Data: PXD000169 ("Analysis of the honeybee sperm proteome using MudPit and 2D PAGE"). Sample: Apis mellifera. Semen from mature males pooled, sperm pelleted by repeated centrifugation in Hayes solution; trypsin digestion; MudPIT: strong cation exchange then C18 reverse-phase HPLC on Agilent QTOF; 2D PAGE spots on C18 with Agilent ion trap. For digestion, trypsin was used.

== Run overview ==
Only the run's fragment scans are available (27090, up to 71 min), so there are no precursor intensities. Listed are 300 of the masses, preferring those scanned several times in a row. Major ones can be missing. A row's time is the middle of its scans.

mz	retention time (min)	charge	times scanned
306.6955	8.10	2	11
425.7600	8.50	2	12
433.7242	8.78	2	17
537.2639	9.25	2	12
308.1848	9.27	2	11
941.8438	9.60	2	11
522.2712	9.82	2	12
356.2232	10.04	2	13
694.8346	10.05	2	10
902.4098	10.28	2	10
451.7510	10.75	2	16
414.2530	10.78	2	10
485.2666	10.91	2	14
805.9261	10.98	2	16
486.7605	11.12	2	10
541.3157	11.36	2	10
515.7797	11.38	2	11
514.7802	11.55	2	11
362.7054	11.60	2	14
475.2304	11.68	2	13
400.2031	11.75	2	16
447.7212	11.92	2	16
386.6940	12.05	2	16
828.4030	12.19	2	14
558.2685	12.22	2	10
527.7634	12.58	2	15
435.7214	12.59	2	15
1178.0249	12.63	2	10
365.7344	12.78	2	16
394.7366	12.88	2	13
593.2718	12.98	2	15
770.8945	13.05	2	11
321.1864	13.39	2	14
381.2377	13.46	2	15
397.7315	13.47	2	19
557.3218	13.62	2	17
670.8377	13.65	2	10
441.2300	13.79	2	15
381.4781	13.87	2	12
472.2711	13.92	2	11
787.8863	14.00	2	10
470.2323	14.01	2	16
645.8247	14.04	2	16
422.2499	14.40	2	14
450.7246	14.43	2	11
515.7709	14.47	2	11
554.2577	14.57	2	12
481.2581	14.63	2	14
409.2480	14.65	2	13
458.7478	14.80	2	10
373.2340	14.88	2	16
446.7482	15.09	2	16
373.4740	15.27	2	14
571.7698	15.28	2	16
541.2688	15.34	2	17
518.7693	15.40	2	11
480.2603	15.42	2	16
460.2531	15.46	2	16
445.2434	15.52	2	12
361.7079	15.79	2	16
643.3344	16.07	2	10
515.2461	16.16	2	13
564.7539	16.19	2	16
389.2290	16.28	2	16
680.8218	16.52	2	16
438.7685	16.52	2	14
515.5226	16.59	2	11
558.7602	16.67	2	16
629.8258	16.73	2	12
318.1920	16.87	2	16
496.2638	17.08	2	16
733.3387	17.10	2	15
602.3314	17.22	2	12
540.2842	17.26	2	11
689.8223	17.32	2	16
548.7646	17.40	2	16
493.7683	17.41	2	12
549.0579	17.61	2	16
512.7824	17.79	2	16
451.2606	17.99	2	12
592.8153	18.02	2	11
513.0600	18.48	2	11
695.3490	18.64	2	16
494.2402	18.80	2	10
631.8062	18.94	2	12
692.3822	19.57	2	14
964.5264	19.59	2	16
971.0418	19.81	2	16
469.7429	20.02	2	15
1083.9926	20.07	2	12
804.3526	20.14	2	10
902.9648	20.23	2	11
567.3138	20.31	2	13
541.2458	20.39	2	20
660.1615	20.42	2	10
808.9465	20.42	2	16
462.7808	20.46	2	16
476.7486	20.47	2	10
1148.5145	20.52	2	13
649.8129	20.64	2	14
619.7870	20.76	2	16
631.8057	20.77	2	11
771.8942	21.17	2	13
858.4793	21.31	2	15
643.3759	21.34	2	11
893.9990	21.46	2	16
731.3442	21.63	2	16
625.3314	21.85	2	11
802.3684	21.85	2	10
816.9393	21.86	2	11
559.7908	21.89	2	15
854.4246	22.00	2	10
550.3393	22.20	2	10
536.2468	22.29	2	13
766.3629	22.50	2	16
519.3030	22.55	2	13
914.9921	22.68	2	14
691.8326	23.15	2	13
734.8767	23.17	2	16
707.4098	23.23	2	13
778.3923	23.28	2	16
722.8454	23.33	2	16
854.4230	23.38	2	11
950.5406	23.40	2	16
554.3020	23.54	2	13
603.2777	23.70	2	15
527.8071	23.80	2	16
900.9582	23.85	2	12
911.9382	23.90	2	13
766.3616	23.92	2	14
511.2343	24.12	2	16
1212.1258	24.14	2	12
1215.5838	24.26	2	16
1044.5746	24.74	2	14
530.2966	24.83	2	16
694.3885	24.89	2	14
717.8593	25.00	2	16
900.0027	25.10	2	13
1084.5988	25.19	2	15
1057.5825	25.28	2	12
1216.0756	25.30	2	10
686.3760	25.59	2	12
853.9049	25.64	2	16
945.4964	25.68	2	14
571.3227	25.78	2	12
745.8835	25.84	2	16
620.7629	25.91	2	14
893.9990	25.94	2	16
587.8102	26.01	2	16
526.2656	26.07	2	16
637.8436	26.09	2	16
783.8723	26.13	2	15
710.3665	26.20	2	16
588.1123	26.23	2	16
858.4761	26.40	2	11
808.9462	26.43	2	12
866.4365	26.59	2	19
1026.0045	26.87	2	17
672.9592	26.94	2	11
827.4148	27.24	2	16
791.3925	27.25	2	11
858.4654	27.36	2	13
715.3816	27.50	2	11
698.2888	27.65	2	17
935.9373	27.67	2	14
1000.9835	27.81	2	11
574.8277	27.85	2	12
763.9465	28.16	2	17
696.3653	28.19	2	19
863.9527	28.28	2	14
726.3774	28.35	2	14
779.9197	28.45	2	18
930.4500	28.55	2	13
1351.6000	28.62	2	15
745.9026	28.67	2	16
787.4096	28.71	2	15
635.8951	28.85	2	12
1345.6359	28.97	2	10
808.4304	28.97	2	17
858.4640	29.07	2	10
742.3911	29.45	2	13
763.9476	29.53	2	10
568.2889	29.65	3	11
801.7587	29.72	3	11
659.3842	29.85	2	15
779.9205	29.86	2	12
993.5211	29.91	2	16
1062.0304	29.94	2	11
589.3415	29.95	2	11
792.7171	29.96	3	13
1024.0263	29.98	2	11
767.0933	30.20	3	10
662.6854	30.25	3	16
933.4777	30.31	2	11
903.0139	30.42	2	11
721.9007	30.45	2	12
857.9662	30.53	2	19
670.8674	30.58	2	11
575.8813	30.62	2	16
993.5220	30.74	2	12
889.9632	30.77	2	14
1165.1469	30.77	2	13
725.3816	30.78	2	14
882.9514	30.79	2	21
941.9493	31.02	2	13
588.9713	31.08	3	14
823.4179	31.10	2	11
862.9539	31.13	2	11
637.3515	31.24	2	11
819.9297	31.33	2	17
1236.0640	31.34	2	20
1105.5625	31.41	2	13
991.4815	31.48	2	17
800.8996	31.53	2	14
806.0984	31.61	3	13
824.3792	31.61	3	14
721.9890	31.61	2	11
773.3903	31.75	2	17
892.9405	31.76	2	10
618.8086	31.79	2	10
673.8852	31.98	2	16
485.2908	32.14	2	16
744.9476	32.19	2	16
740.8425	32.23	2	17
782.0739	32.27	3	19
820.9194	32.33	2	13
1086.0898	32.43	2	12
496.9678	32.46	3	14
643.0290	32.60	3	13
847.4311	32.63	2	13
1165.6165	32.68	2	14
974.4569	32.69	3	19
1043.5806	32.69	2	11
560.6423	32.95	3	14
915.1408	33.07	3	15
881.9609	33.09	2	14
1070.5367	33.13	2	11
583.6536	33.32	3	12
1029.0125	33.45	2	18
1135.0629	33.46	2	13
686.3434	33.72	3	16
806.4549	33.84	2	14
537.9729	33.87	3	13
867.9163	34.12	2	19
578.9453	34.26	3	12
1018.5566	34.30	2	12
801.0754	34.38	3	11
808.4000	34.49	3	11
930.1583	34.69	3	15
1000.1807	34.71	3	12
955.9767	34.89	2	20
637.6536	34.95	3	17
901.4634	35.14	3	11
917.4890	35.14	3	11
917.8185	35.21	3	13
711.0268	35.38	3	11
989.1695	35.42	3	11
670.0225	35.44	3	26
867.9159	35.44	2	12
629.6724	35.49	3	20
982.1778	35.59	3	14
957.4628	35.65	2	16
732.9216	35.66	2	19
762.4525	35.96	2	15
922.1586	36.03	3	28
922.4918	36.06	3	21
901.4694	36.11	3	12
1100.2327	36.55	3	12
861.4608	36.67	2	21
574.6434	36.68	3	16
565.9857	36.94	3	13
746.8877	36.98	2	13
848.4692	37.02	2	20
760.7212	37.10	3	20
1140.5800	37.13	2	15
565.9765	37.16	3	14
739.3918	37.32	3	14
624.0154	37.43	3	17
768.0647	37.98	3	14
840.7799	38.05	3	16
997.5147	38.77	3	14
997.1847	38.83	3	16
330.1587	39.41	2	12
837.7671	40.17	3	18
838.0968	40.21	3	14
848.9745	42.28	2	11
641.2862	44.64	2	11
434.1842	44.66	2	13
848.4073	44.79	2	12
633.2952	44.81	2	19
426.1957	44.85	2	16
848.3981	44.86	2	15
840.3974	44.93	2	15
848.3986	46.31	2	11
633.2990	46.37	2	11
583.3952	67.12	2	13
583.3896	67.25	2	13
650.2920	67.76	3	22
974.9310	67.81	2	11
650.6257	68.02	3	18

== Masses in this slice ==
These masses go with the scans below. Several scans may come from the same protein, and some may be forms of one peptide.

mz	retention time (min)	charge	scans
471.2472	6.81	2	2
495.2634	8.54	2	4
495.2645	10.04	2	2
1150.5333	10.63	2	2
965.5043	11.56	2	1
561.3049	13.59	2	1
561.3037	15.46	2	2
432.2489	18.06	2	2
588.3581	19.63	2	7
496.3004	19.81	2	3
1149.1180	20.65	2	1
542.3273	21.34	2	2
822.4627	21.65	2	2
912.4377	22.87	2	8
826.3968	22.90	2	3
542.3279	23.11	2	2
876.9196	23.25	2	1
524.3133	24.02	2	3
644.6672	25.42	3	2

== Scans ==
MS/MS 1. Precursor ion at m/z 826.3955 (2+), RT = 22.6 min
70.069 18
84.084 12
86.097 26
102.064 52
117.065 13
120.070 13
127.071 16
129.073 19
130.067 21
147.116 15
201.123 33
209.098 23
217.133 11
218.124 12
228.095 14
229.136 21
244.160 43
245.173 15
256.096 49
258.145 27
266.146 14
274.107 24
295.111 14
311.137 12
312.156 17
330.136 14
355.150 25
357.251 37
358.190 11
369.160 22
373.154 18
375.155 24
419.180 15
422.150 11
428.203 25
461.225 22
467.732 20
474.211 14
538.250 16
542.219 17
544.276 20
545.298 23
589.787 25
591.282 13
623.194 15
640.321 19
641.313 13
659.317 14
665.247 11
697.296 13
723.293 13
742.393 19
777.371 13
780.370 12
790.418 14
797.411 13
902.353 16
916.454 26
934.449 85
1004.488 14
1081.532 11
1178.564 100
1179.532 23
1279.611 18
Peak assignments: y1 at 147.116; y4 at 538.250; y6 at 780.370; y8 at 934.449; y8^2 at 467.732; y9 at 1081.532; y10 at 1178.564; y10^2 at 589.787; y11 at 1279.611; y11^2 at 640.321; b3 at 274.107; b5 at 474.211; y2-H2O at 258.145; y8-H2O at 916.454; b3-H2O at 256.096; b4-H2O at 355.150; b8-H2O at 797.411; a2 at 117.065; int. PGIEF at 544.276; imm K-NH3 at 84.084; imm L/I at 86.097
Call: GSEVTPFPGIEFDEK (confidence 0.99)

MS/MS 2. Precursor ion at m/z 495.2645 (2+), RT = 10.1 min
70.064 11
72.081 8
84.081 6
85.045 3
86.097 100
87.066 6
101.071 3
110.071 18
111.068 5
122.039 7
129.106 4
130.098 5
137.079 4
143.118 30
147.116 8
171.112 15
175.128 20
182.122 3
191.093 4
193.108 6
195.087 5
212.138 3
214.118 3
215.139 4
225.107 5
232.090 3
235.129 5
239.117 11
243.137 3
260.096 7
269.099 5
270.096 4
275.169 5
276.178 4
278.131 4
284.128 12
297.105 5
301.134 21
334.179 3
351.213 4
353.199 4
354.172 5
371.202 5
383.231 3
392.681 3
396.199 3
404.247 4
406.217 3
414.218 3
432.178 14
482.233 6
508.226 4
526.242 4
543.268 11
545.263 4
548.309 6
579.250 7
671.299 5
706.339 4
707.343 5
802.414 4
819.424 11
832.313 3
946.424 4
Peak assignments: y1 at 147.116; y2 at 275.169; y3 at 406.217; y4 at 543.268; y5 at 706.339; y6 at 819.424; b2 at 171.112; y1-H2O at 129.106; y4-NH3 at 526.242; y6-NH3 at 802.414; a2 at 143.118; int. YH at 301.134; int. LYH at 414.218; int. YHM at 432.178; int. LYHM at 545.263; imm K-NH3 at 84.081; imm L/I at 86.097; imm Q at 101.071; imm H at 110.071
Call: GLLYHMQK (confidence 0.95)

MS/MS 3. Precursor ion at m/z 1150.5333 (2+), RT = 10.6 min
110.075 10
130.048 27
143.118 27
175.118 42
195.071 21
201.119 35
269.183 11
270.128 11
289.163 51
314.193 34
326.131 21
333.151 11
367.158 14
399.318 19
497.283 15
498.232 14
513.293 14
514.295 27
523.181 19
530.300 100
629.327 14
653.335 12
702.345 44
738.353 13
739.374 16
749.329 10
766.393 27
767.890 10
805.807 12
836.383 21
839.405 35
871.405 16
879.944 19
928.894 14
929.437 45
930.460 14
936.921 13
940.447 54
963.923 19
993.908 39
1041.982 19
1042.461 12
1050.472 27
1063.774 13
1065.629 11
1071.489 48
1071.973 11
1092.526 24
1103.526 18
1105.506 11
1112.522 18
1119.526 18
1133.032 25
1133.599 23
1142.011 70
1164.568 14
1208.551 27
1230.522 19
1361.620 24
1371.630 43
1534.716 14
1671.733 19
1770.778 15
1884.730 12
Peak assignments: y1 at 175.118; y2 at 289.163; y4 at 530.300; y6 at 702.345; y7 at 839.405; y8 at 940.447; y9 at 1071.489; y10 at 1208.551; y11 at 1371.630; y12 at 1534.716; y13 at 1671.733; y13^2 at 836.383; y15^2 at 936.921; y16^2 at 993.908; y17^2 at 1050.472; b2 at 201.119; b6 at 629.327; b7 at 766.393; b8 at 929.437; b9 at 1092.526; b15 at 1770.778; y4-NH3 at 513.293; y14-NH3^2 at 871.405; y17-NH3^2 at 1041.982; b7-NH3 at 749.329; precursor-NH3^2 at 1142.011
Call: SLLNNSHYYHMTHGDLQNR (confidence 0.99)

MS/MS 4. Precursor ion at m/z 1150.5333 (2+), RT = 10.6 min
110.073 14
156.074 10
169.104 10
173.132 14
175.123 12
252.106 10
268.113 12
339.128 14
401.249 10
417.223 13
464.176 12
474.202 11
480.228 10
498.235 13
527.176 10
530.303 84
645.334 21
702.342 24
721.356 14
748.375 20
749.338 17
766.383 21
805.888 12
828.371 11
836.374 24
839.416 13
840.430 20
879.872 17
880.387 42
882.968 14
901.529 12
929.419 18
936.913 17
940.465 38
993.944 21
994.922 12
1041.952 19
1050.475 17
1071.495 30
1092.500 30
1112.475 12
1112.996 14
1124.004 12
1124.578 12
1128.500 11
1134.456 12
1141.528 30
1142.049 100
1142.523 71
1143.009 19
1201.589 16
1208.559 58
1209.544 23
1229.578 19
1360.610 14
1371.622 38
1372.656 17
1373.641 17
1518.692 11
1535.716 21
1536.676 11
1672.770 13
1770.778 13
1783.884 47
The same precursor as scan 3 and at about the same time. Recurring here: that scan's y7, y8, y9, y10, y11, y13^2, y15^2 and y17^2.
Peak assignments: y1 at 175.123; y3 at 417.223; y4 at 530.303; y5 at 645.334; y6 at 702.342; y7 at 839.416; y8 at 940.465; y9 at 1071.495; y10 at 1208.559; y11 at 1371.622; y13^2 at 836.374; y14^2 at 879.872; y15^2 at 936.913; y16^2 at 993.944; y17^2 at 1050.475; b7 at 766.383; b9 at 1092.500; b10 at 1229.578; b11 at 1360.610; b14^2 at 828.371; b15 at 1770.778; y17-NH3^2 at 1041.952; b7-H2O at 748.375; b7-NH3 at 749.338; a2 at 173.132; a10 at 1201.589; precursor-H2O^2 at 1141.528; precursor-NH3^2 at 1142.049; imm H at 110.073; y10+i at 1209.544
Call: SLLNNSHYYHMTHGDLQNR (confidence 0.99)

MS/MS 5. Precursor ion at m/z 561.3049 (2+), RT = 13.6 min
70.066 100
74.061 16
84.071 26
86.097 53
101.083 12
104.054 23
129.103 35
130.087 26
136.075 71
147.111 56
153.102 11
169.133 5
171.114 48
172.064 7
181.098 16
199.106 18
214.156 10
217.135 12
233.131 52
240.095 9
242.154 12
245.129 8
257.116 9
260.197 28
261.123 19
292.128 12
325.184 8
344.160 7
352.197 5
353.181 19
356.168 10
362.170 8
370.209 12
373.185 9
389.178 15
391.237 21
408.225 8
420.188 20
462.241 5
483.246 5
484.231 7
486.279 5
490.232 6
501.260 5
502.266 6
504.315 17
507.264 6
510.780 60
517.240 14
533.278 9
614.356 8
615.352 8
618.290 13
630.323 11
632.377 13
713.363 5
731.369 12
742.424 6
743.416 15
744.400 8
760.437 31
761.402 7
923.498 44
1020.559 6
Peak assignments: y1 at 147.111; y2 at 260.197; y3 at 391.237; y4 at 504.315; y5 at 632.377; y6 at 760.437; y7 at 923.498; y8 at 1020.559; y8^2 at 510.780; b2 at 199.106; b3 at 362.170; b4 at 490.232; b5 at 618.290; b6 at 731.369; y1-H2O at 129.103; y1-NH3 at 130.087; y5-NH3 at 615.352; y6-NH3 at 743.416; y8-NH3^2 at 502.266; b2-H2O at 181.098; b3-H2O at 344.160; b6-H2O at 713.363; a1 at 74.061; a2 at 171.114; int. LM-CO at 217.135; int. PY-CO at 233.131; int. LM at 245.129; int. PY at 261.123; int. YQ at 292.128; int. QQL at 370.209; int. QLM at 373.185; int. PYQ at 389.178; int. YQQ at 420.188; int. QLMI at 486.279; int. PYQQ at 517.240; int. YQQL at 533.278; int. PYQQL at 630.323; imm P at 70.066; imm L/I at 86.097; imm M at 104.054; imm Y at 136.075
Call: TPYQQLMIK (confidence 0.99)

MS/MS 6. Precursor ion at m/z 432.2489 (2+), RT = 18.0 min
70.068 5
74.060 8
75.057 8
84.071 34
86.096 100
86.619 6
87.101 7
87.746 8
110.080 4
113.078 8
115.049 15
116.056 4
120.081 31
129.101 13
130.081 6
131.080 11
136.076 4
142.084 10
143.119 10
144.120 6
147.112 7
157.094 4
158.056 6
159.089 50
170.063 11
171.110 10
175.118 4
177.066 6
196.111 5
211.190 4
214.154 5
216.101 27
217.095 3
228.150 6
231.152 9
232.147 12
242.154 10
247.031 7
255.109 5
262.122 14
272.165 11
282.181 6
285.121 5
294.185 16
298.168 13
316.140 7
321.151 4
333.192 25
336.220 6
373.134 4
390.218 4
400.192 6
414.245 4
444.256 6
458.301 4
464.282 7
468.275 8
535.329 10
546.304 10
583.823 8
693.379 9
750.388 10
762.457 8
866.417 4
Peak assignments: y1 at 147.112; y2 at 294.185; y4 at 464.282; y5 at 535.329; y8 at 762.457; b3 at 216.101; y1-H2O at 129.101; a1 at 74.060; a2 at 131.080; int. GIA at 242.154; imm L/I at 86.096; imm F at 120.081; imm L/I+i at 87.101
Call: TGGIAGLFK (confidence 0.90)

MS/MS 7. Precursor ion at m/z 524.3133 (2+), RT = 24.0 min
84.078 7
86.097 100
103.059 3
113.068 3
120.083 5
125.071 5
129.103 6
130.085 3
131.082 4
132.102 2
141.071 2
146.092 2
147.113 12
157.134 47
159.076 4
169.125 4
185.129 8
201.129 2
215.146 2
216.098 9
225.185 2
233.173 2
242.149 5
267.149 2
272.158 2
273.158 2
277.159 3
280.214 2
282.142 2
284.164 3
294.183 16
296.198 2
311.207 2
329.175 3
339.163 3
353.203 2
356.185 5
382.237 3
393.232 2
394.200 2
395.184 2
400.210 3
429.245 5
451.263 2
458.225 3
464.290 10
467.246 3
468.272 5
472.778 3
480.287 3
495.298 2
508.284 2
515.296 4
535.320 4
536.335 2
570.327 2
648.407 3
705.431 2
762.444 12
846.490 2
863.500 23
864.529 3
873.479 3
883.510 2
Against scan 6, this peptide measures about 184.13 Da heavier. Recurring here: scan 6's y1, y2, y4, y5 and y8.
Peak assignments: y1 at 147.113; y2 at 294.183; y4 at 464.290; y5 at 535.320; y6 at 648.407; y7 at 705.431; y8 at 762.444; y9 at 863.500; b2 at 185.129; b5 at 400.210; y1-H2O at 129.103; y1-NH3 at 130.085; y2-NH3 at 277.159; y9-NH3 at 846.490; y10-NH3^2 at 480.287; b6-H2O at 495.298; b10-H2O at 883.510; a2 at 157.134; precursor-H2O^2 at 515.296; int. TG-CO at 131.082; int. TG at 159.076; int. TGG at 216.098; int. GIA at 242.149; int. LTG at 272.158; imm K-NH3 at 84.078; imm L/I at 86.097; imm F at 120.083
Call: ALTGGIAGLFK (confidence 0.99)

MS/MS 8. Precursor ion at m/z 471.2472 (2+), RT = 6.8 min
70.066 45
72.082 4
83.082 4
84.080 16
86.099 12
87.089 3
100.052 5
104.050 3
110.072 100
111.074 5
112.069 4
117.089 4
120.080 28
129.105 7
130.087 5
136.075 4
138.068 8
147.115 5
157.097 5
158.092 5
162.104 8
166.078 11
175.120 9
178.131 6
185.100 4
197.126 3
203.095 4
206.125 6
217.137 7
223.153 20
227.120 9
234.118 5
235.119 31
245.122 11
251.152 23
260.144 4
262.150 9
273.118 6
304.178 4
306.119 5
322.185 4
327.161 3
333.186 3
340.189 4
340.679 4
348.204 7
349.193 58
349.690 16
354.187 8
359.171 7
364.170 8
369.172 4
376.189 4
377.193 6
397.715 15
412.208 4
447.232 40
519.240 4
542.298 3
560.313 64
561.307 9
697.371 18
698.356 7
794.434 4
Peak assignments: y1 at 175.120; y2 at 262.150; y3 at 376.189; y4 at 447.232; y5 at 560.313; y6 at 697.371; y6^2 at 349.193; y7 at 794.434; y7^2 at 397.715; b2 at 245.122; b6^2 at 340.679; y1-NH3 at 158.092; y3-NH3 at 359.171; y5-H2O at 542.298; y6-H2O^2 at 340.189; b2-H2O at 227.120; b3-H2O at 364.170; a2 at 217.137; a3 at 354.187; int. HL-CO at 223.153; int. PH at 235.119; int. HL at 251.152; int. ANS at 273.118; int. HLA at 322.185; int. PHL at 348.204; imm P at 70.066; imm L/I at 86.099; imm H at 110.072; imm F at 120.080; imm H+i at 111.074; y6^2+i at 349.690; y5+i at 561.307
Call: FPHLANSR (confidence 0.99)

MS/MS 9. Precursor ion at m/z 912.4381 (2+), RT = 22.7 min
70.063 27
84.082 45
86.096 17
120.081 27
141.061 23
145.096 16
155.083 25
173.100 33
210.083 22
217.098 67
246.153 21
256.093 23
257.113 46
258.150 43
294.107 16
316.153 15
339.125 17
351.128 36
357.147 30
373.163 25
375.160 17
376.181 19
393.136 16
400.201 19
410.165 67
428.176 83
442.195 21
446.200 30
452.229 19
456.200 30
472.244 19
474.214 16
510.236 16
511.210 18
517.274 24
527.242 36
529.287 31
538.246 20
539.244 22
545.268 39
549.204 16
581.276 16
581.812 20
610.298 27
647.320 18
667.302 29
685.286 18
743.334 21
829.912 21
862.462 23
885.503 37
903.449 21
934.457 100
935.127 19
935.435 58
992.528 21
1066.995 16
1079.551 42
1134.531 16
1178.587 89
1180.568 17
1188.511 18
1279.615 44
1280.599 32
Compared with scan 1, the neutral mass is about 172.09 Da heavier. Shared peaks include that scan's y4, y8, y10 and y11. Moved by the same mass: that scan's b3 to 446.200 (b5 here).
Peak assignments: y4 at 538.246; y5 at 667.302; y8 at 934.457; y10 at 1178.587; y11 at 1279.615; b5 at 446.200; b6 at 545.268; b8 at 743.334; y2-H2O at 258.150; y3-H2O at 373.163; y10-NH3^2 at 581.276; b2-H2O at 155.083; b5-H2O at 428.176; b6-H2O at 527.242; a2 at 145.096; precursor-H2O^2 at 903.449; int. SEV at 316.153; int. TGSE at 375.160; imm P at 70.063; imm K-NH3 at 84.082; imm L/I at 86.096; imm F at 120.081; y11+i at 1280.599
Call: ATGSEVTPFPGIEFDEK (confidence 0.90)

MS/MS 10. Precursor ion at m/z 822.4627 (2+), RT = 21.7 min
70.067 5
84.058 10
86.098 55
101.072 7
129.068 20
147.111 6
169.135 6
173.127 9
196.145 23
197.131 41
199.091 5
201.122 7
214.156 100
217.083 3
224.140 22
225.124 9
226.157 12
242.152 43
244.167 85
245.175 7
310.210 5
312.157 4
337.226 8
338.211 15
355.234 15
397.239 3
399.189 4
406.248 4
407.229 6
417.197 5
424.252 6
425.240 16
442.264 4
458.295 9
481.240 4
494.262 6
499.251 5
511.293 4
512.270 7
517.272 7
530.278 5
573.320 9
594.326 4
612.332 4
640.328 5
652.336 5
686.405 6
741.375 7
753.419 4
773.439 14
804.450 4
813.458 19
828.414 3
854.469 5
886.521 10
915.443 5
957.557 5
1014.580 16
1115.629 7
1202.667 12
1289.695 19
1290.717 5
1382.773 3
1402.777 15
Peak assignments: y1 at 147.111; y2 at 244.167; y4 at 458.295; y5 at 573.320; y6 at 686.405; y7 at 773.439; y8 at 886.521; y9 at 957.557; y10 at 1014.580; y11 at 1115.629; y12 at 1202.667; y13 at 1289.695; y14 at 1402.777; b2 at 242.152; b3 at 355.234; b4 at 442.264; y2-H2O at 226.157; b2-H2O at 224.140; b2-NH3 at 225.124; b3-H2O at 337.226; b3-NH3 at 338.211; b4-H2O at 424.252; b4-NH3 at 425.240; b5-H2O at 511.293; b5-NH3 at 512.270; b6-H2O at 612.332; b8-NH3 at 741.375; b9-NH3 at 854.469; b14-H2O at 1382.773; a1 at 101.072; a2 at 214.156; precursor-H2O^2 at 813.458; int. GA at 129.068; int. LS-CO at 173.127; int. LS at 201.122; int. DT at 217.083; int. SLDT at 417.197; imm P at 70.067; imm L/I at 86.098; y13+i at 1290.717
Call: QILSSTGALSLDTIPK (confidence 0.99)

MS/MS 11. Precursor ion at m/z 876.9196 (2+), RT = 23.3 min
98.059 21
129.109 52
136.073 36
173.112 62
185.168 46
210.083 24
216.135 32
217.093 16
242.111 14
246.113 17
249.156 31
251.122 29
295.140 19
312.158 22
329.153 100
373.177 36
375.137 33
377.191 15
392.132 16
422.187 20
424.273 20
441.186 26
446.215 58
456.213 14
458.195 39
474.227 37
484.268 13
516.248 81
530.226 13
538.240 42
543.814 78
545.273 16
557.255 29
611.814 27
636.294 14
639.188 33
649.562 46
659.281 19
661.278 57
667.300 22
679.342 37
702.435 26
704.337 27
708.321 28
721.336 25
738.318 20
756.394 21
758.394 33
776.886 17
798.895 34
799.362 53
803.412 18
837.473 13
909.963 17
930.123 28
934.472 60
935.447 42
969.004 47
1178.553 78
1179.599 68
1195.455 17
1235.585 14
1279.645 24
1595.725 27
Relative to scan 9, this peptide measures about 71.04 Da lighter. Recurring here: that scan's y4, y5 and y8. Shifted by that mass: scan 9's b6 to 474.227 (b5 here).
Peak assignments: y4 at 538.240; y5 at 667.300; y8 at 934.472; y10 at 1178.553; y11 at 1279.645; b3 at 246.113; b5 at 474.227; y3-H2O at 373.177; b5-H2O at 456.213; b6-H2O at 557.255
Call: TGSEVTPFPGIEFDEK (confidence 0.90)

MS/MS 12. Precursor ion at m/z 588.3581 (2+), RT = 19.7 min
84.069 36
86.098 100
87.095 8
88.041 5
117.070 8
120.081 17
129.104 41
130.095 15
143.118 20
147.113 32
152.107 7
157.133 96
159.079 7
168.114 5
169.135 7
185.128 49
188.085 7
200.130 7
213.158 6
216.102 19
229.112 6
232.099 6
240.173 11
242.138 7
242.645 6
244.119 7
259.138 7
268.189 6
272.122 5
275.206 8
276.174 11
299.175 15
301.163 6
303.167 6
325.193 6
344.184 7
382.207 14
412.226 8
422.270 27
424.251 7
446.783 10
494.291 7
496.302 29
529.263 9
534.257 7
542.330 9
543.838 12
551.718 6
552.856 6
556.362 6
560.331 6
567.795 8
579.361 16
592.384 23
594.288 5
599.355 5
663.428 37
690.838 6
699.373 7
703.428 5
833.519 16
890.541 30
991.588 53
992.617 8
Relative to scan 7, this peptide measures about 128.09 Da heavier. The peaks in common include that scan's b2 and y1. Moved by the same mass: scan 7's y2 to 422.270 (y3 here), y4 to 592.384 (y5 here), y7 to 833.519 (y8 here), y8 to 890.541 (y9 here), y9 to 991.588 (y10 here).
Peak assignments: y1 at 147.113; y2 at 275.206; y3 at 422.270; y5 at 592.384; y6 at 663.428; y8 at 833.519; y9 at 890.541; y10 at 991.588; y10^2 at 496.302; y11^2 at 552.856; b2 at 185.128; y1-H2O at 129.104; y11-H2O^2 at 543.838; b4-H2O at 325.193; b5-H2O at 382.207; a2 at 157.133; precursor-H2O^2 at 579.361; int. TG at 159.079; int. FK at 276.174; int. GGIA at 299.175; imm L/I at 86.098; imm F at 120.081
Call: ALTGGIAGLFKK (confidence 0.99)

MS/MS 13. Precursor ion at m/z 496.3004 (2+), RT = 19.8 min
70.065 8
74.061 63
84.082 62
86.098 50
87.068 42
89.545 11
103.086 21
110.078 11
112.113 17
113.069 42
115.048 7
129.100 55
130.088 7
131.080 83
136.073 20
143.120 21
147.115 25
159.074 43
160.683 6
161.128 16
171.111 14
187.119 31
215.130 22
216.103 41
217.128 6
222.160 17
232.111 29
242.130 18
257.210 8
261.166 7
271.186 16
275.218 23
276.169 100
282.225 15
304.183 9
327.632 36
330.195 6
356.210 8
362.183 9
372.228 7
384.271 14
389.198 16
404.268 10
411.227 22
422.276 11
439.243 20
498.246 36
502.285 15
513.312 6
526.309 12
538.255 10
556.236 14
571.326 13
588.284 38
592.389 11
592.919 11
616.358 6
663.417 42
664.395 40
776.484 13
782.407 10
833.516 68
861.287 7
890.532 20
Compared with scan 6, this peptide measures about 128.10 Da heavier. Recurring here: scan 6's b3 and y1. Shifted by that mass: that scan's y4 to 592.389 (y5 here), y5 to 663.417 (y6 here).
Peak assignments: y1 at 147.115; y2 at 275.218; y3 at 422.276; y5 at 592.389; y6 at 663.417; y7 at 776.484; y8 at 833.516; y9 at 890.532; b2 at 159.074; b3 at 216.103; y1-H2O at 129.100; y1-NH3 at 130.088; y3-H2O at 404.268; b6-H2O at 439.243; a1 at 74.061; a2 at 131.080; imm K-NH3 at 84.082; imm L/I at 86.098
Call: TGGIAGLFKK (confidence 0.99)

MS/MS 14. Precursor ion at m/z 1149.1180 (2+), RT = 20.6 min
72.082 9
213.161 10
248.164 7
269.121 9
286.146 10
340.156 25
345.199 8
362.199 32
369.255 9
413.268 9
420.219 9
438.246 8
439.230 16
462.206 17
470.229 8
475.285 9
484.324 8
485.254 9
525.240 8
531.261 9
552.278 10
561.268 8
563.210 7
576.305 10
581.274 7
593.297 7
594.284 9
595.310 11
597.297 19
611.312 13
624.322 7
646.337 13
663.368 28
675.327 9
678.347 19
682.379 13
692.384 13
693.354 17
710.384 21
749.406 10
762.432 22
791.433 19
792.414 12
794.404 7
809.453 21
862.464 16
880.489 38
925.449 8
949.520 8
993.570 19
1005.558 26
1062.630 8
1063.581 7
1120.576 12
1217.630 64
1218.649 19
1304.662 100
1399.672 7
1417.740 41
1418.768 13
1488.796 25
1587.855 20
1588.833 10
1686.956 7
Peak assignments: y2 at 248.164; y3 at 362.199; y4 at 475.285; y6 at 663.368; y7 at 762.432; y10 at 1005.558; y11 at 1120.576; y12 at 1217.630; y13 at 1304.662; y14 at 1417.740; y15 at 1488.796; y16 at 1587.855; y17 at 1686.956; b6 at 611.312; b7 at 710.384; b8 at 809.453; b9 at 880.489; b10 at 993.570; y6-NH3 at 646.337; y11-NH3^2 at 552.278; b6-H2O at 593.297; b6-NH3 at 594.284; b7-H2O at 692.384; b7-NH3 at 693.354; b8-H2O at 791.433; b8-NH3 at 792.414; b9-H2O at 862.464; b11-NH3 at 1063.581; a7 at 682.379; int. GPN at 269.121; int. PNQ at 340.156; int. PNQV at 439.230; imm V at 72.082; y12+i at 1218.649; y16+i at 1588.833
Call: ITGPNQVVALSPDGSVVSTINTK (confidence 0.99)

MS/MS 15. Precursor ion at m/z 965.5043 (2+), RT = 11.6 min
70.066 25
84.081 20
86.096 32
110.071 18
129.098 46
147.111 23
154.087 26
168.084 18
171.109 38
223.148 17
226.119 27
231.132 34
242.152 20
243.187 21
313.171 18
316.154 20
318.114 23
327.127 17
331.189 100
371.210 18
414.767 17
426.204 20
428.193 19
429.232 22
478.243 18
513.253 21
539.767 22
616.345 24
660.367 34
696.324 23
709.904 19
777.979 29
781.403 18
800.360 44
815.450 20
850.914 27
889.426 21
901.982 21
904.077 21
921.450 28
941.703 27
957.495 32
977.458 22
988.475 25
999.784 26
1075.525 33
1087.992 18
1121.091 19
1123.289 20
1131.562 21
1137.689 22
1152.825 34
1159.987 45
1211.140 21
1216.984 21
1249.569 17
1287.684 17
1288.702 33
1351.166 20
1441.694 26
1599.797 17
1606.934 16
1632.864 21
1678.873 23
Peak assignments: y1 at 147.111; y3 at 331.189; y8 at 889.426; y9 at 988.475; y10 at 1075.525; y12 at 1287.684; y16^2 at 850.914; b15 at 1599.797; y1-H2O at 129.098; y3-H2O at 313.171; y4-H2O at 428.193; b16-H2O at 1678.873; imm P at 70.066; imm K-NH3 at 84.081; imm L/I at 86.096
Call: KTGNEIIVSVEDAKDPSK (confidence 0.90)

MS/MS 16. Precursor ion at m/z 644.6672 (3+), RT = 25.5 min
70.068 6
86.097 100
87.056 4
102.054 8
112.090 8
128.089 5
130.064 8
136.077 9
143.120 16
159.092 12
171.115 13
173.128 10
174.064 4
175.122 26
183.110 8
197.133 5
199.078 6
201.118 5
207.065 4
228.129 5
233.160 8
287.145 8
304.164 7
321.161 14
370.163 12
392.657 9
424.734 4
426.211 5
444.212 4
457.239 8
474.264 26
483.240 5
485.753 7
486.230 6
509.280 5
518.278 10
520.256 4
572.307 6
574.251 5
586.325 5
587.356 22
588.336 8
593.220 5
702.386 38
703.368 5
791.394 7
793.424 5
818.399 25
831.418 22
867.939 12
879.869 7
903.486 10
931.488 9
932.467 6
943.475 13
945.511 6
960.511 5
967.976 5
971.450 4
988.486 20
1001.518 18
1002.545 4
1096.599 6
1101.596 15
Peak assignments: y1 at 175.122; y2 at 304.164; y4 at 474.264; y5 at 587.356; y6 at 702.386; y7 at 831.418; y9 at 1001.518; b4 at 518.278; b6 at 818.399; b7 at 931.488; b9 at 1101.596; y4-NH3 at 457.239; y10-H2O at 1096.599; b8-H2O^2 at 485.753; a7 at 903.486; int. LG-CO at 143.120; int. LG at 171.115; imm P at 70.068; imm L/I at 86.097; imm N at 87.056; imm E at 102.054; imm R-NH3 at 112.090; imm Y at 136.077; imm W at 159.092
Call: RPYTWNLGLEDIGIER (confidence 0.99)

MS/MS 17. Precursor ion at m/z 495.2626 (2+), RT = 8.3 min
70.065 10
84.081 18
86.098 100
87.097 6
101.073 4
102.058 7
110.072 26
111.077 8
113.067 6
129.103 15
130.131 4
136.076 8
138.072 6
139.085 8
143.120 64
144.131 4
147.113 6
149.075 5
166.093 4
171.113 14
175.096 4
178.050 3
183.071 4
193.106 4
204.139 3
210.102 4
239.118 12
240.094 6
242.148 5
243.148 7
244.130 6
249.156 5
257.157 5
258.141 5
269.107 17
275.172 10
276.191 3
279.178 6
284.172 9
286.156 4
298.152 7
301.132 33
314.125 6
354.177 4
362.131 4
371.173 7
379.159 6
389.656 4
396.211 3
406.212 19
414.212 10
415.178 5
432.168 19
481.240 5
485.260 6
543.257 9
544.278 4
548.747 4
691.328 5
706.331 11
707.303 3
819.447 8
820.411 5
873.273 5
Same precursor as scan 2, but 2 min earlier. The peaks in common include that scan's b2, y1, y2, y3 and y5.
Peak assignments: y1 at 147.113; y2 at 275.172; y3 at 406.212; y5 at 706.331; b2 at 171.113; y1-H2O at 129.103; y2-H2O at 257.157; y2-NH3 at 258.141; a2 at 143.120; int. HM at 269.107; int. YH at 301.132; int. LYH at 414.212; int. YHM at 432.168; imm K-NH3 at 84.081; imm L/I at 86.098; imm Q at 101.073; imm H at 110.072; imm Y at 136.076
Call: GLLYHMQK (confidence 0.95)

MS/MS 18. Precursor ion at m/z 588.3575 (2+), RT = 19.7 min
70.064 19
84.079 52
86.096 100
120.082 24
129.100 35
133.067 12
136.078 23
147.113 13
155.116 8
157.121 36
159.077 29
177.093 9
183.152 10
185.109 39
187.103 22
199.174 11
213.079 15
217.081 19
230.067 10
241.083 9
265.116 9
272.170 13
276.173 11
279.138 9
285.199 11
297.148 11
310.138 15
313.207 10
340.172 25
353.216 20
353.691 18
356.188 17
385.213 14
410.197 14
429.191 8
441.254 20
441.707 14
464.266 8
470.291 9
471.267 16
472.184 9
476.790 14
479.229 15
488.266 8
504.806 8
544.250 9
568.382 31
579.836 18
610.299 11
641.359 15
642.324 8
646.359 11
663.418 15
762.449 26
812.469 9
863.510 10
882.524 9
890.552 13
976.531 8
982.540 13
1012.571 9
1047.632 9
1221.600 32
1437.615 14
Against scan 7, the neutral mass is about 128.09 Da heavier. The peaks in common include scan 7's y1, y8 and y9.
Peak assignments: y1 at 147.113; y7^2 at 353.216; y8 at 762.449; y9 at 863.510; y11 at 1047.632; b10 at 882.524; y1-H2O at 129.100; y2-H2O at 276.173; b11-NH3 at 1012.571; precursor-NH3^2 at 579.836; imm K-NH3 at 84.079; imm L/I at 86.096; imm F at 120.082
Call: KALTGGIAGLFK (confidence 0.90)

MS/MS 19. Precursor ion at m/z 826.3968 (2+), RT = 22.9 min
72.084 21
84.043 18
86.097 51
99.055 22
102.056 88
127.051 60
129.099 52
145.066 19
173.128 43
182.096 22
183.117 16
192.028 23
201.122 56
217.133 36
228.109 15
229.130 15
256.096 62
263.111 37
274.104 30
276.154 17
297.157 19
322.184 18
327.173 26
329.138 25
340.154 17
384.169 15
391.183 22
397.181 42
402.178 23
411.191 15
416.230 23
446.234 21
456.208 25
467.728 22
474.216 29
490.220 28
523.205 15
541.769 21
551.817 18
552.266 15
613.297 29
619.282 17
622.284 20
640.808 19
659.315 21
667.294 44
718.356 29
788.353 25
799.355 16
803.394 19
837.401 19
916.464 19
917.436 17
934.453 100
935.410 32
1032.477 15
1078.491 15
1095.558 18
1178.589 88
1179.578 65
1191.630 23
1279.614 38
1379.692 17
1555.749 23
Same precursor as scan 1 and at about the same time. Recurring here: scan 1's b3, b5, y8, y8^2, y10 and y11.
Peak assignments: y2 at 276.154; y3 at 391.183; y5 at 667.294; y7 at 837.401; y8 at 934.453; y8^2 at 467.728; y10 at 1178.589; y11 at 1279.614; b2 at 145.066; b3 at 274.104; b5 at 474.216; b7 at 718.356; y1-H2O at 129.099; y8-H2O at 916.464; y8-NH3 at 917.436; b2-H2O at 127.051; b3-H2O at 256.096; b5-H2O at 456.208; imm E-H2O at 84.043; imm L/I at 86.097; imm E at 102.056; y10+i at 1179.578
Call: GSEVTPFPGIEFDEK (confidence 0.99)

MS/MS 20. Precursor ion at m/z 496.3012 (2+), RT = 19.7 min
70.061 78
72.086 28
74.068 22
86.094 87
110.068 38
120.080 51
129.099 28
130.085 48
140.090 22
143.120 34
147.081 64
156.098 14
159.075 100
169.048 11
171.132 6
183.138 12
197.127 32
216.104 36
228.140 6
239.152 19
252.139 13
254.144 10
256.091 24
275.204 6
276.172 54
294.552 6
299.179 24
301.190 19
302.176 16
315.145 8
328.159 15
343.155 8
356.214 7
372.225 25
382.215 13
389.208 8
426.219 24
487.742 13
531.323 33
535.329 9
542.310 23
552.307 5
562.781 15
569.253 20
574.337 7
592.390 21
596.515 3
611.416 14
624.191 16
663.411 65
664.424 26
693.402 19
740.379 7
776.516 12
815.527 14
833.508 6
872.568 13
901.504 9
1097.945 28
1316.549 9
Same precursor as scan 13 and at about the same time. Shared peaks include that scan's b2, b3, y5, y6 and y8.
Peak assignments: y2 at 275.204; y5 at 592.390; y6 at 663.411; y7 at 776.516; y8 at 833.508; b2 at 159.075; b3 at 216.104; y1-H2O at 129.099; y1-NH3 at 130.085; b5-H2O at 382.215; b7-H2O at 552.307; imm L/I at 86.094; imm F at 120.080; y6+i at 664.424
Call: TGGIAGLFKK (confidence 0.99)

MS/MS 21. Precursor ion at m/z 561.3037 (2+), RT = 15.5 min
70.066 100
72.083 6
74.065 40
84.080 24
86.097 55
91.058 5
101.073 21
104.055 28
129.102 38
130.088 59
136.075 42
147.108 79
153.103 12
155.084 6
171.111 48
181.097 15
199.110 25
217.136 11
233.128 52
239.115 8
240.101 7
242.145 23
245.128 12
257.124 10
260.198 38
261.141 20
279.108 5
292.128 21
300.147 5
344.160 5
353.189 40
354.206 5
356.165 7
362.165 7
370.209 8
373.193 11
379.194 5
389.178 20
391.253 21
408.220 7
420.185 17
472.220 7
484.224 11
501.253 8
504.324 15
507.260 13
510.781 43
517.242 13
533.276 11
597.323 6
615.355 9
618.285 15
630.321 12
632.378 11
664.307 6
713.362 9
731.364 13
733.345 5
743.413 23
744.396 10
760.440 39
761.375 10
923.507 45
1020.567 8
The same precursor as scan 5, but 2 min later. Recurring here: that scan's y1, y2, y4, y5, y6, y7, y8 and y8^2.
Peak assignments: y1 at 147.108; y2 at 260.198; y4 at 504.324; y5 at 632.378; y6 at 760.440; y7 at 923.507; y8 at 1020.567; y8^2 at 510.781; b2 at 199.110; b3 at 362.165; b5 at 618.285; b6 at 731.364; y1-H2O at 129.102; y1-NH3 at 130.088; y5-NH3 at 615.355; y6-NH3 at 743.413; b2-H2O at 181.097; b3-H2O at 344.160; b4-H2O at 472.220; b6-H2O at 713.362; a2 at 171.111; int. LM-CO at 217.136; int. QL at 242.145; int. LM at 245.128; int. QQ at 257.124; int. YQ at 292.128; int. QQL at 370.209; int. QLM at 373.193; int. PYQ at 389.178; int. YQQ at 420.185; int. QQLM at 501.253; int. PYQQ at 517.242; int. YQQL at 533.276; int. PYQQL at 630.321; int. PYQQLM at 761.375; imm P at 70.066; imm K-NH3 at 84.080; imm L/I at 86.097; imm Q at 101.073; imm M at 104.055; imm Y at 136.075
Call: TPYQQLMIK (confidence 0.99)

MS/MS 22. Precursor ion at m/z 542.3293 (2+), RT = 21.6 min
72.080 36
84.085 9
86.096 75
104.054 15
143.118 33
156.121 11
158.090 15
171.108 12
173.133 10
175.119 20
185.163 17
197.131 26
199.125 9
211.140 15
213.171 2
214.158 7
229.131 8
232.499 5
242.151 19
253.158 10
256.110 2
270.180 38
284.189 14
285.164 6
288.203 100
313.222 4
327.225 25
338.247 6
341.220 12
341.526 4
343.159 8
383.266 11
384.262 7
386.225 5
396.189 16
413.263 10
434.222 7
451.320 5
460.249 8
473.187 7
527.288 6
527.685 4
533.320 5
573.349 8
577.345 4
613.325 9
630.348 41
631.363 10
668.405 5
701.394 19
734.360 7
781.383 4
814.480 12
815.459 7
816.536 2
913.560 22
Peak assignments: y1 at 175.119; y2 at 288.203; y4 at 460.249; y5 at 573.349; y6 at 630.348; y7 at 701.394; y8 at 814.480; y9 at 913.560; b2 at 171.108; b3 at 270.180; b4 at 383.266; y1-NH3 at 158.090; y6-NH3 at 613.325; a2 at 143.118; precursor-H2O^2 at 533.320; int. IAG at 242.151; int. VIAG at 341.220; int. GIGD at 343.159; imm V at 72.080; imm L/I at 86.096
Call: GLVIAGIGDLR (confidence 0.99)

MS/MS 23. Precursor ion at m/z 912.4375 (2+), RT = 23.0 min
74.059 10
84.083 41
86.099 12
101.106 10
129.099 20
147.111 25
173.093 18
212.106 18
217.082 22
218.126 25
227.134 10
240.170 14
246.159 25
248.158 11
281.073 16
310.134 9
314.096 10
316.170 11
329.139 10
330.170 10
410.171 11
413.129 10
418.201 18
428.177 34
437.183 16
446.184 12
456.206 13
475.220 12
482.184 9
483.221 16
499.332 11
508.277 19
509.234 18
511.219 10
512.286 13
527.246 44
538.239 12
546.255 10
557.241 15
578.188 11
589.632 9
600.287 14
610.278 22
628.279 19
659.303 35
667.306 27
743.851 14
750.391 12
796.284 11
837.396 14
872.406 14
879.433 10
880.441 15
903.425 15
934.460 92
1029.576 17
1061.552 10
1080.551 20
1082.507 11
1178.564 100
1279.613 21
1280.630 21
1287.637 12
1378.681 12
Same precursor as scan 9 and at about the same time. Recurring here: scan 9's y4, y5, y8, y10 and y11.
Peak assignments: y1 at 147.111; y4 at 538.239; y5 at 667.306; y7 at 837.396; y8 at 934.460; y10 at 1178.564; y11 at 1279.613; y12 at 1378.681; b2 at 173.093; b5 at 446.184; y1-H2O at 129.099; b3-H2O at 212.106; b5-H2O at 428.177; b6-H2O at 527.246; b7-H2O at 628.279; b9-H2O at 872.406; precursor-H2O^2 at 903.425; int. SE at 217.082; int. PFPGI at 512.286; int. PGIEFD at 659.303; imm T at 74.059; imm K-NH3 at 84.083; imm L/I at 86.099; imm K at 101.106; y11+i at 1280.630
Call: ATGSEVTPFPGIEFDEK (confidence 0.99)

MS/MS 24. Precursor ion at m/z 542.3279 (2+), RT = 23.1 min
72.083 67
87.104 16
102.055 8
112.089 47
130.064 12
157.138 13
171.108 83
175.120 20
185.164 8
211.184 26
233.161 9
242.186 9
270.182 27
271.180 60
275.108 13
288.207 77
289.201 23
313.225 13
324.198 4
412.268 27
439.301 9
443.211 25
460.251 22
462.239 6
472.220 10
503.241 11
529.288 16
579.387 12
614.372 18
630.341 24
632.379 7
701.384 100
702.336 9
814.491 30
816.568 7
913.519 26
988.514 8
The same precursor as scan 22, but 2 min later. The peaks in common include that scan's b2, b3, y1, y2, y4, y6, y7 and y8.
Peak assignments: y1 at 175.120; y2 at 288.207; y4 at 460.251; y6 at 630.341; y7 at 701.384; y8 at 814.491; y9 at 913.519; b2 at 171.108; b3 at 270.182; y2-NH3 at 271.180; y4-NH3 at 443.211; a3 at 242.186; imm V at 72.083; imm R-NH3 at 112.089
Call: GLVIAGIGDLR (confidence 0.99)

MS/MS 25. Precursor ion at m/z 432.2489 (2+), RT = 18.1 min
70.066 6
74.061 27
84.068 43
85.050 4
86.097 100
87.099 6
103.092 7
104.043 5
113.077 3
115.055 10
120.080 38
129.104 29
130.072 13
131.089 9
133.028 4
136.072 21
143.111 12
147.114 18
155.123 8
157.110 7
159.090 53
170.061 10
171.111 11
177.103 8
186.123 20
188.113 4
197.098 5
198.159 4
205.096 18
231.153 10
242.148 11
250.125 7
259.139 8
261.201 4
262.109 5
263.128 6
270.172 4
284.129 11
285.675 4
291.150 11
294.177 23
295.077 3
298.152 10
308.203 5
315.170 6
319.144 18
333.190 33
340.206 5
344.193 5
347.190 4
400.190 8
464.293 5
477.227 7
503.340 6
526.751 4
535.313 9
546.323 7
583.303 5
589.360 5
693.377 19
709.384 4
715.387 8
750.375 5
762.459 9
The same precursor as scan 6 and at about the same time. The peaks in common include that scan's y1, y4 and y8.
Peak assignments: y1 at 147.114; y4 at 464.293; y8 at 762.459; y1-H2O at 129.104; a1 at 74.061; int. GIA at 242.148; imm L/I at 86.097; imm F at 120.080; imm L/I+i at 87.099
Call: TGGIAGLFK (confidence 0.90)

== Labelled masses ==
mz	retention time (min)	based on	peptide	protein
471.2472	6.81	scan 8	FPHLANSR	Dihydrolipoyl dehydrogenase (A0A7M7R758)
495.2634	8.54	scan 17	GLLYHMQK	Mitochondrial pyruvate carrier (A0A7M7FY29)
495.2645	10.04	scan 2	GLLYHMQK	Mitochondrial pyruvate carrier (A0A7M7FY29)
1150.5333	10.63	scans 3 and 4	SLLNNSHYYHMTHGDLQNR	Dihydrolipoyl dehydrogenase (A0A7M7R758)
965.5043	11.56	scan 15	KTGNEIIVSVEDAKDPSK	Dihydrolipoyl dehydrogenase (A0A7M7R758)
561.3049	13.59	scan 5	TPYQQLMIK	Mitochondrial pyruvate carrier (A0A7M7FY29)
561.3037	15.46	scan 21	TPYQQLMIK	Mitochondrial pyruvate carrier (A0A7M7FY29)
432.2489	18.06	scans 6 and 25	TGGIAGLFK	Dihydrolipoyl dehydrogenase (A0A7M7R758)
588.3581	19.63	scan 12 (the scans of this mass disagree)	ALTGGIAGLFKK	Dihydrolipoyl dehydrogenase (A0A7M7R758)
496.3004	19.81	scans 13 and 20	TGGIAGLFKK	Dihydrolipoyl dehydrogenase (A0A7M7R758)
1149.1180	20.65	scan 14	ITGPNQVVALSPDGSVVSTINTK	Dihydrolipoyl dehydrogenase (A0A7M7R758)
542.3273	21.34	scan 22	GLVIAGIGDLR	Mitochondrial pyruvate carrier (A0A7M7FY29)
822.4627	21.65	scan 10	QILSSTGALSLDTIPK	Dihydrolipoyl dehydrogenase (A0A7M7R758)
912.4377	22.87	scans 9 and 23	ATGSEVTPFPGIEFDEK	Dihydrolipoyl dehydrogenase (A0A7M7R758)
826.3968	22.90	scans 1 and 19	GSEVTPFPGIEFDEK	Dihydrolipoyl dehydrogenase (A0A7M7R758)
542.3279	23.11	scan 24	GLVIAGIGDLR	Mitochondrial pyruvate carrier (A0A7M7FY29)
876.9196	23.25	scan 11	TGSEVTPFPGIEFDEK	Dihydrolipoyl dehydrogenase (A0A7M7R758)
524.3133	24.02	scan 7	ALTGGIAGLFK	Dihydrolipoyl dehydrogenase (A0A7M7R758)
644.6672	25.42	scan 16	RPYTWNLGLEDIGIER	Dihydrolipoyl dehydrogenase (A0A7M7R758)

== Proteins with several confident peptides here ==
- Scans 1, 3, 4, 6, 7, 8, 9, 10, 11, 12, 13, 14, 15, 16, 18, 19, 20, 23 and 25: 14 peptides of Dihydrolipoyl dehydrogenase (551039, A0A7M7R758). These scans cover residues 88-106, 129-141, 153-175, 180-212, 281-298, 314-329 and 419-426 of its 507 residues.
- Scans 2, 5, 17, 21, 22 and 24: 3 peptides of Mitochondrial pyruvate carrier (724499, A0A7M7FY29). These scans cover residues 10-18, 50-60 and 113-120 of its 123 residues.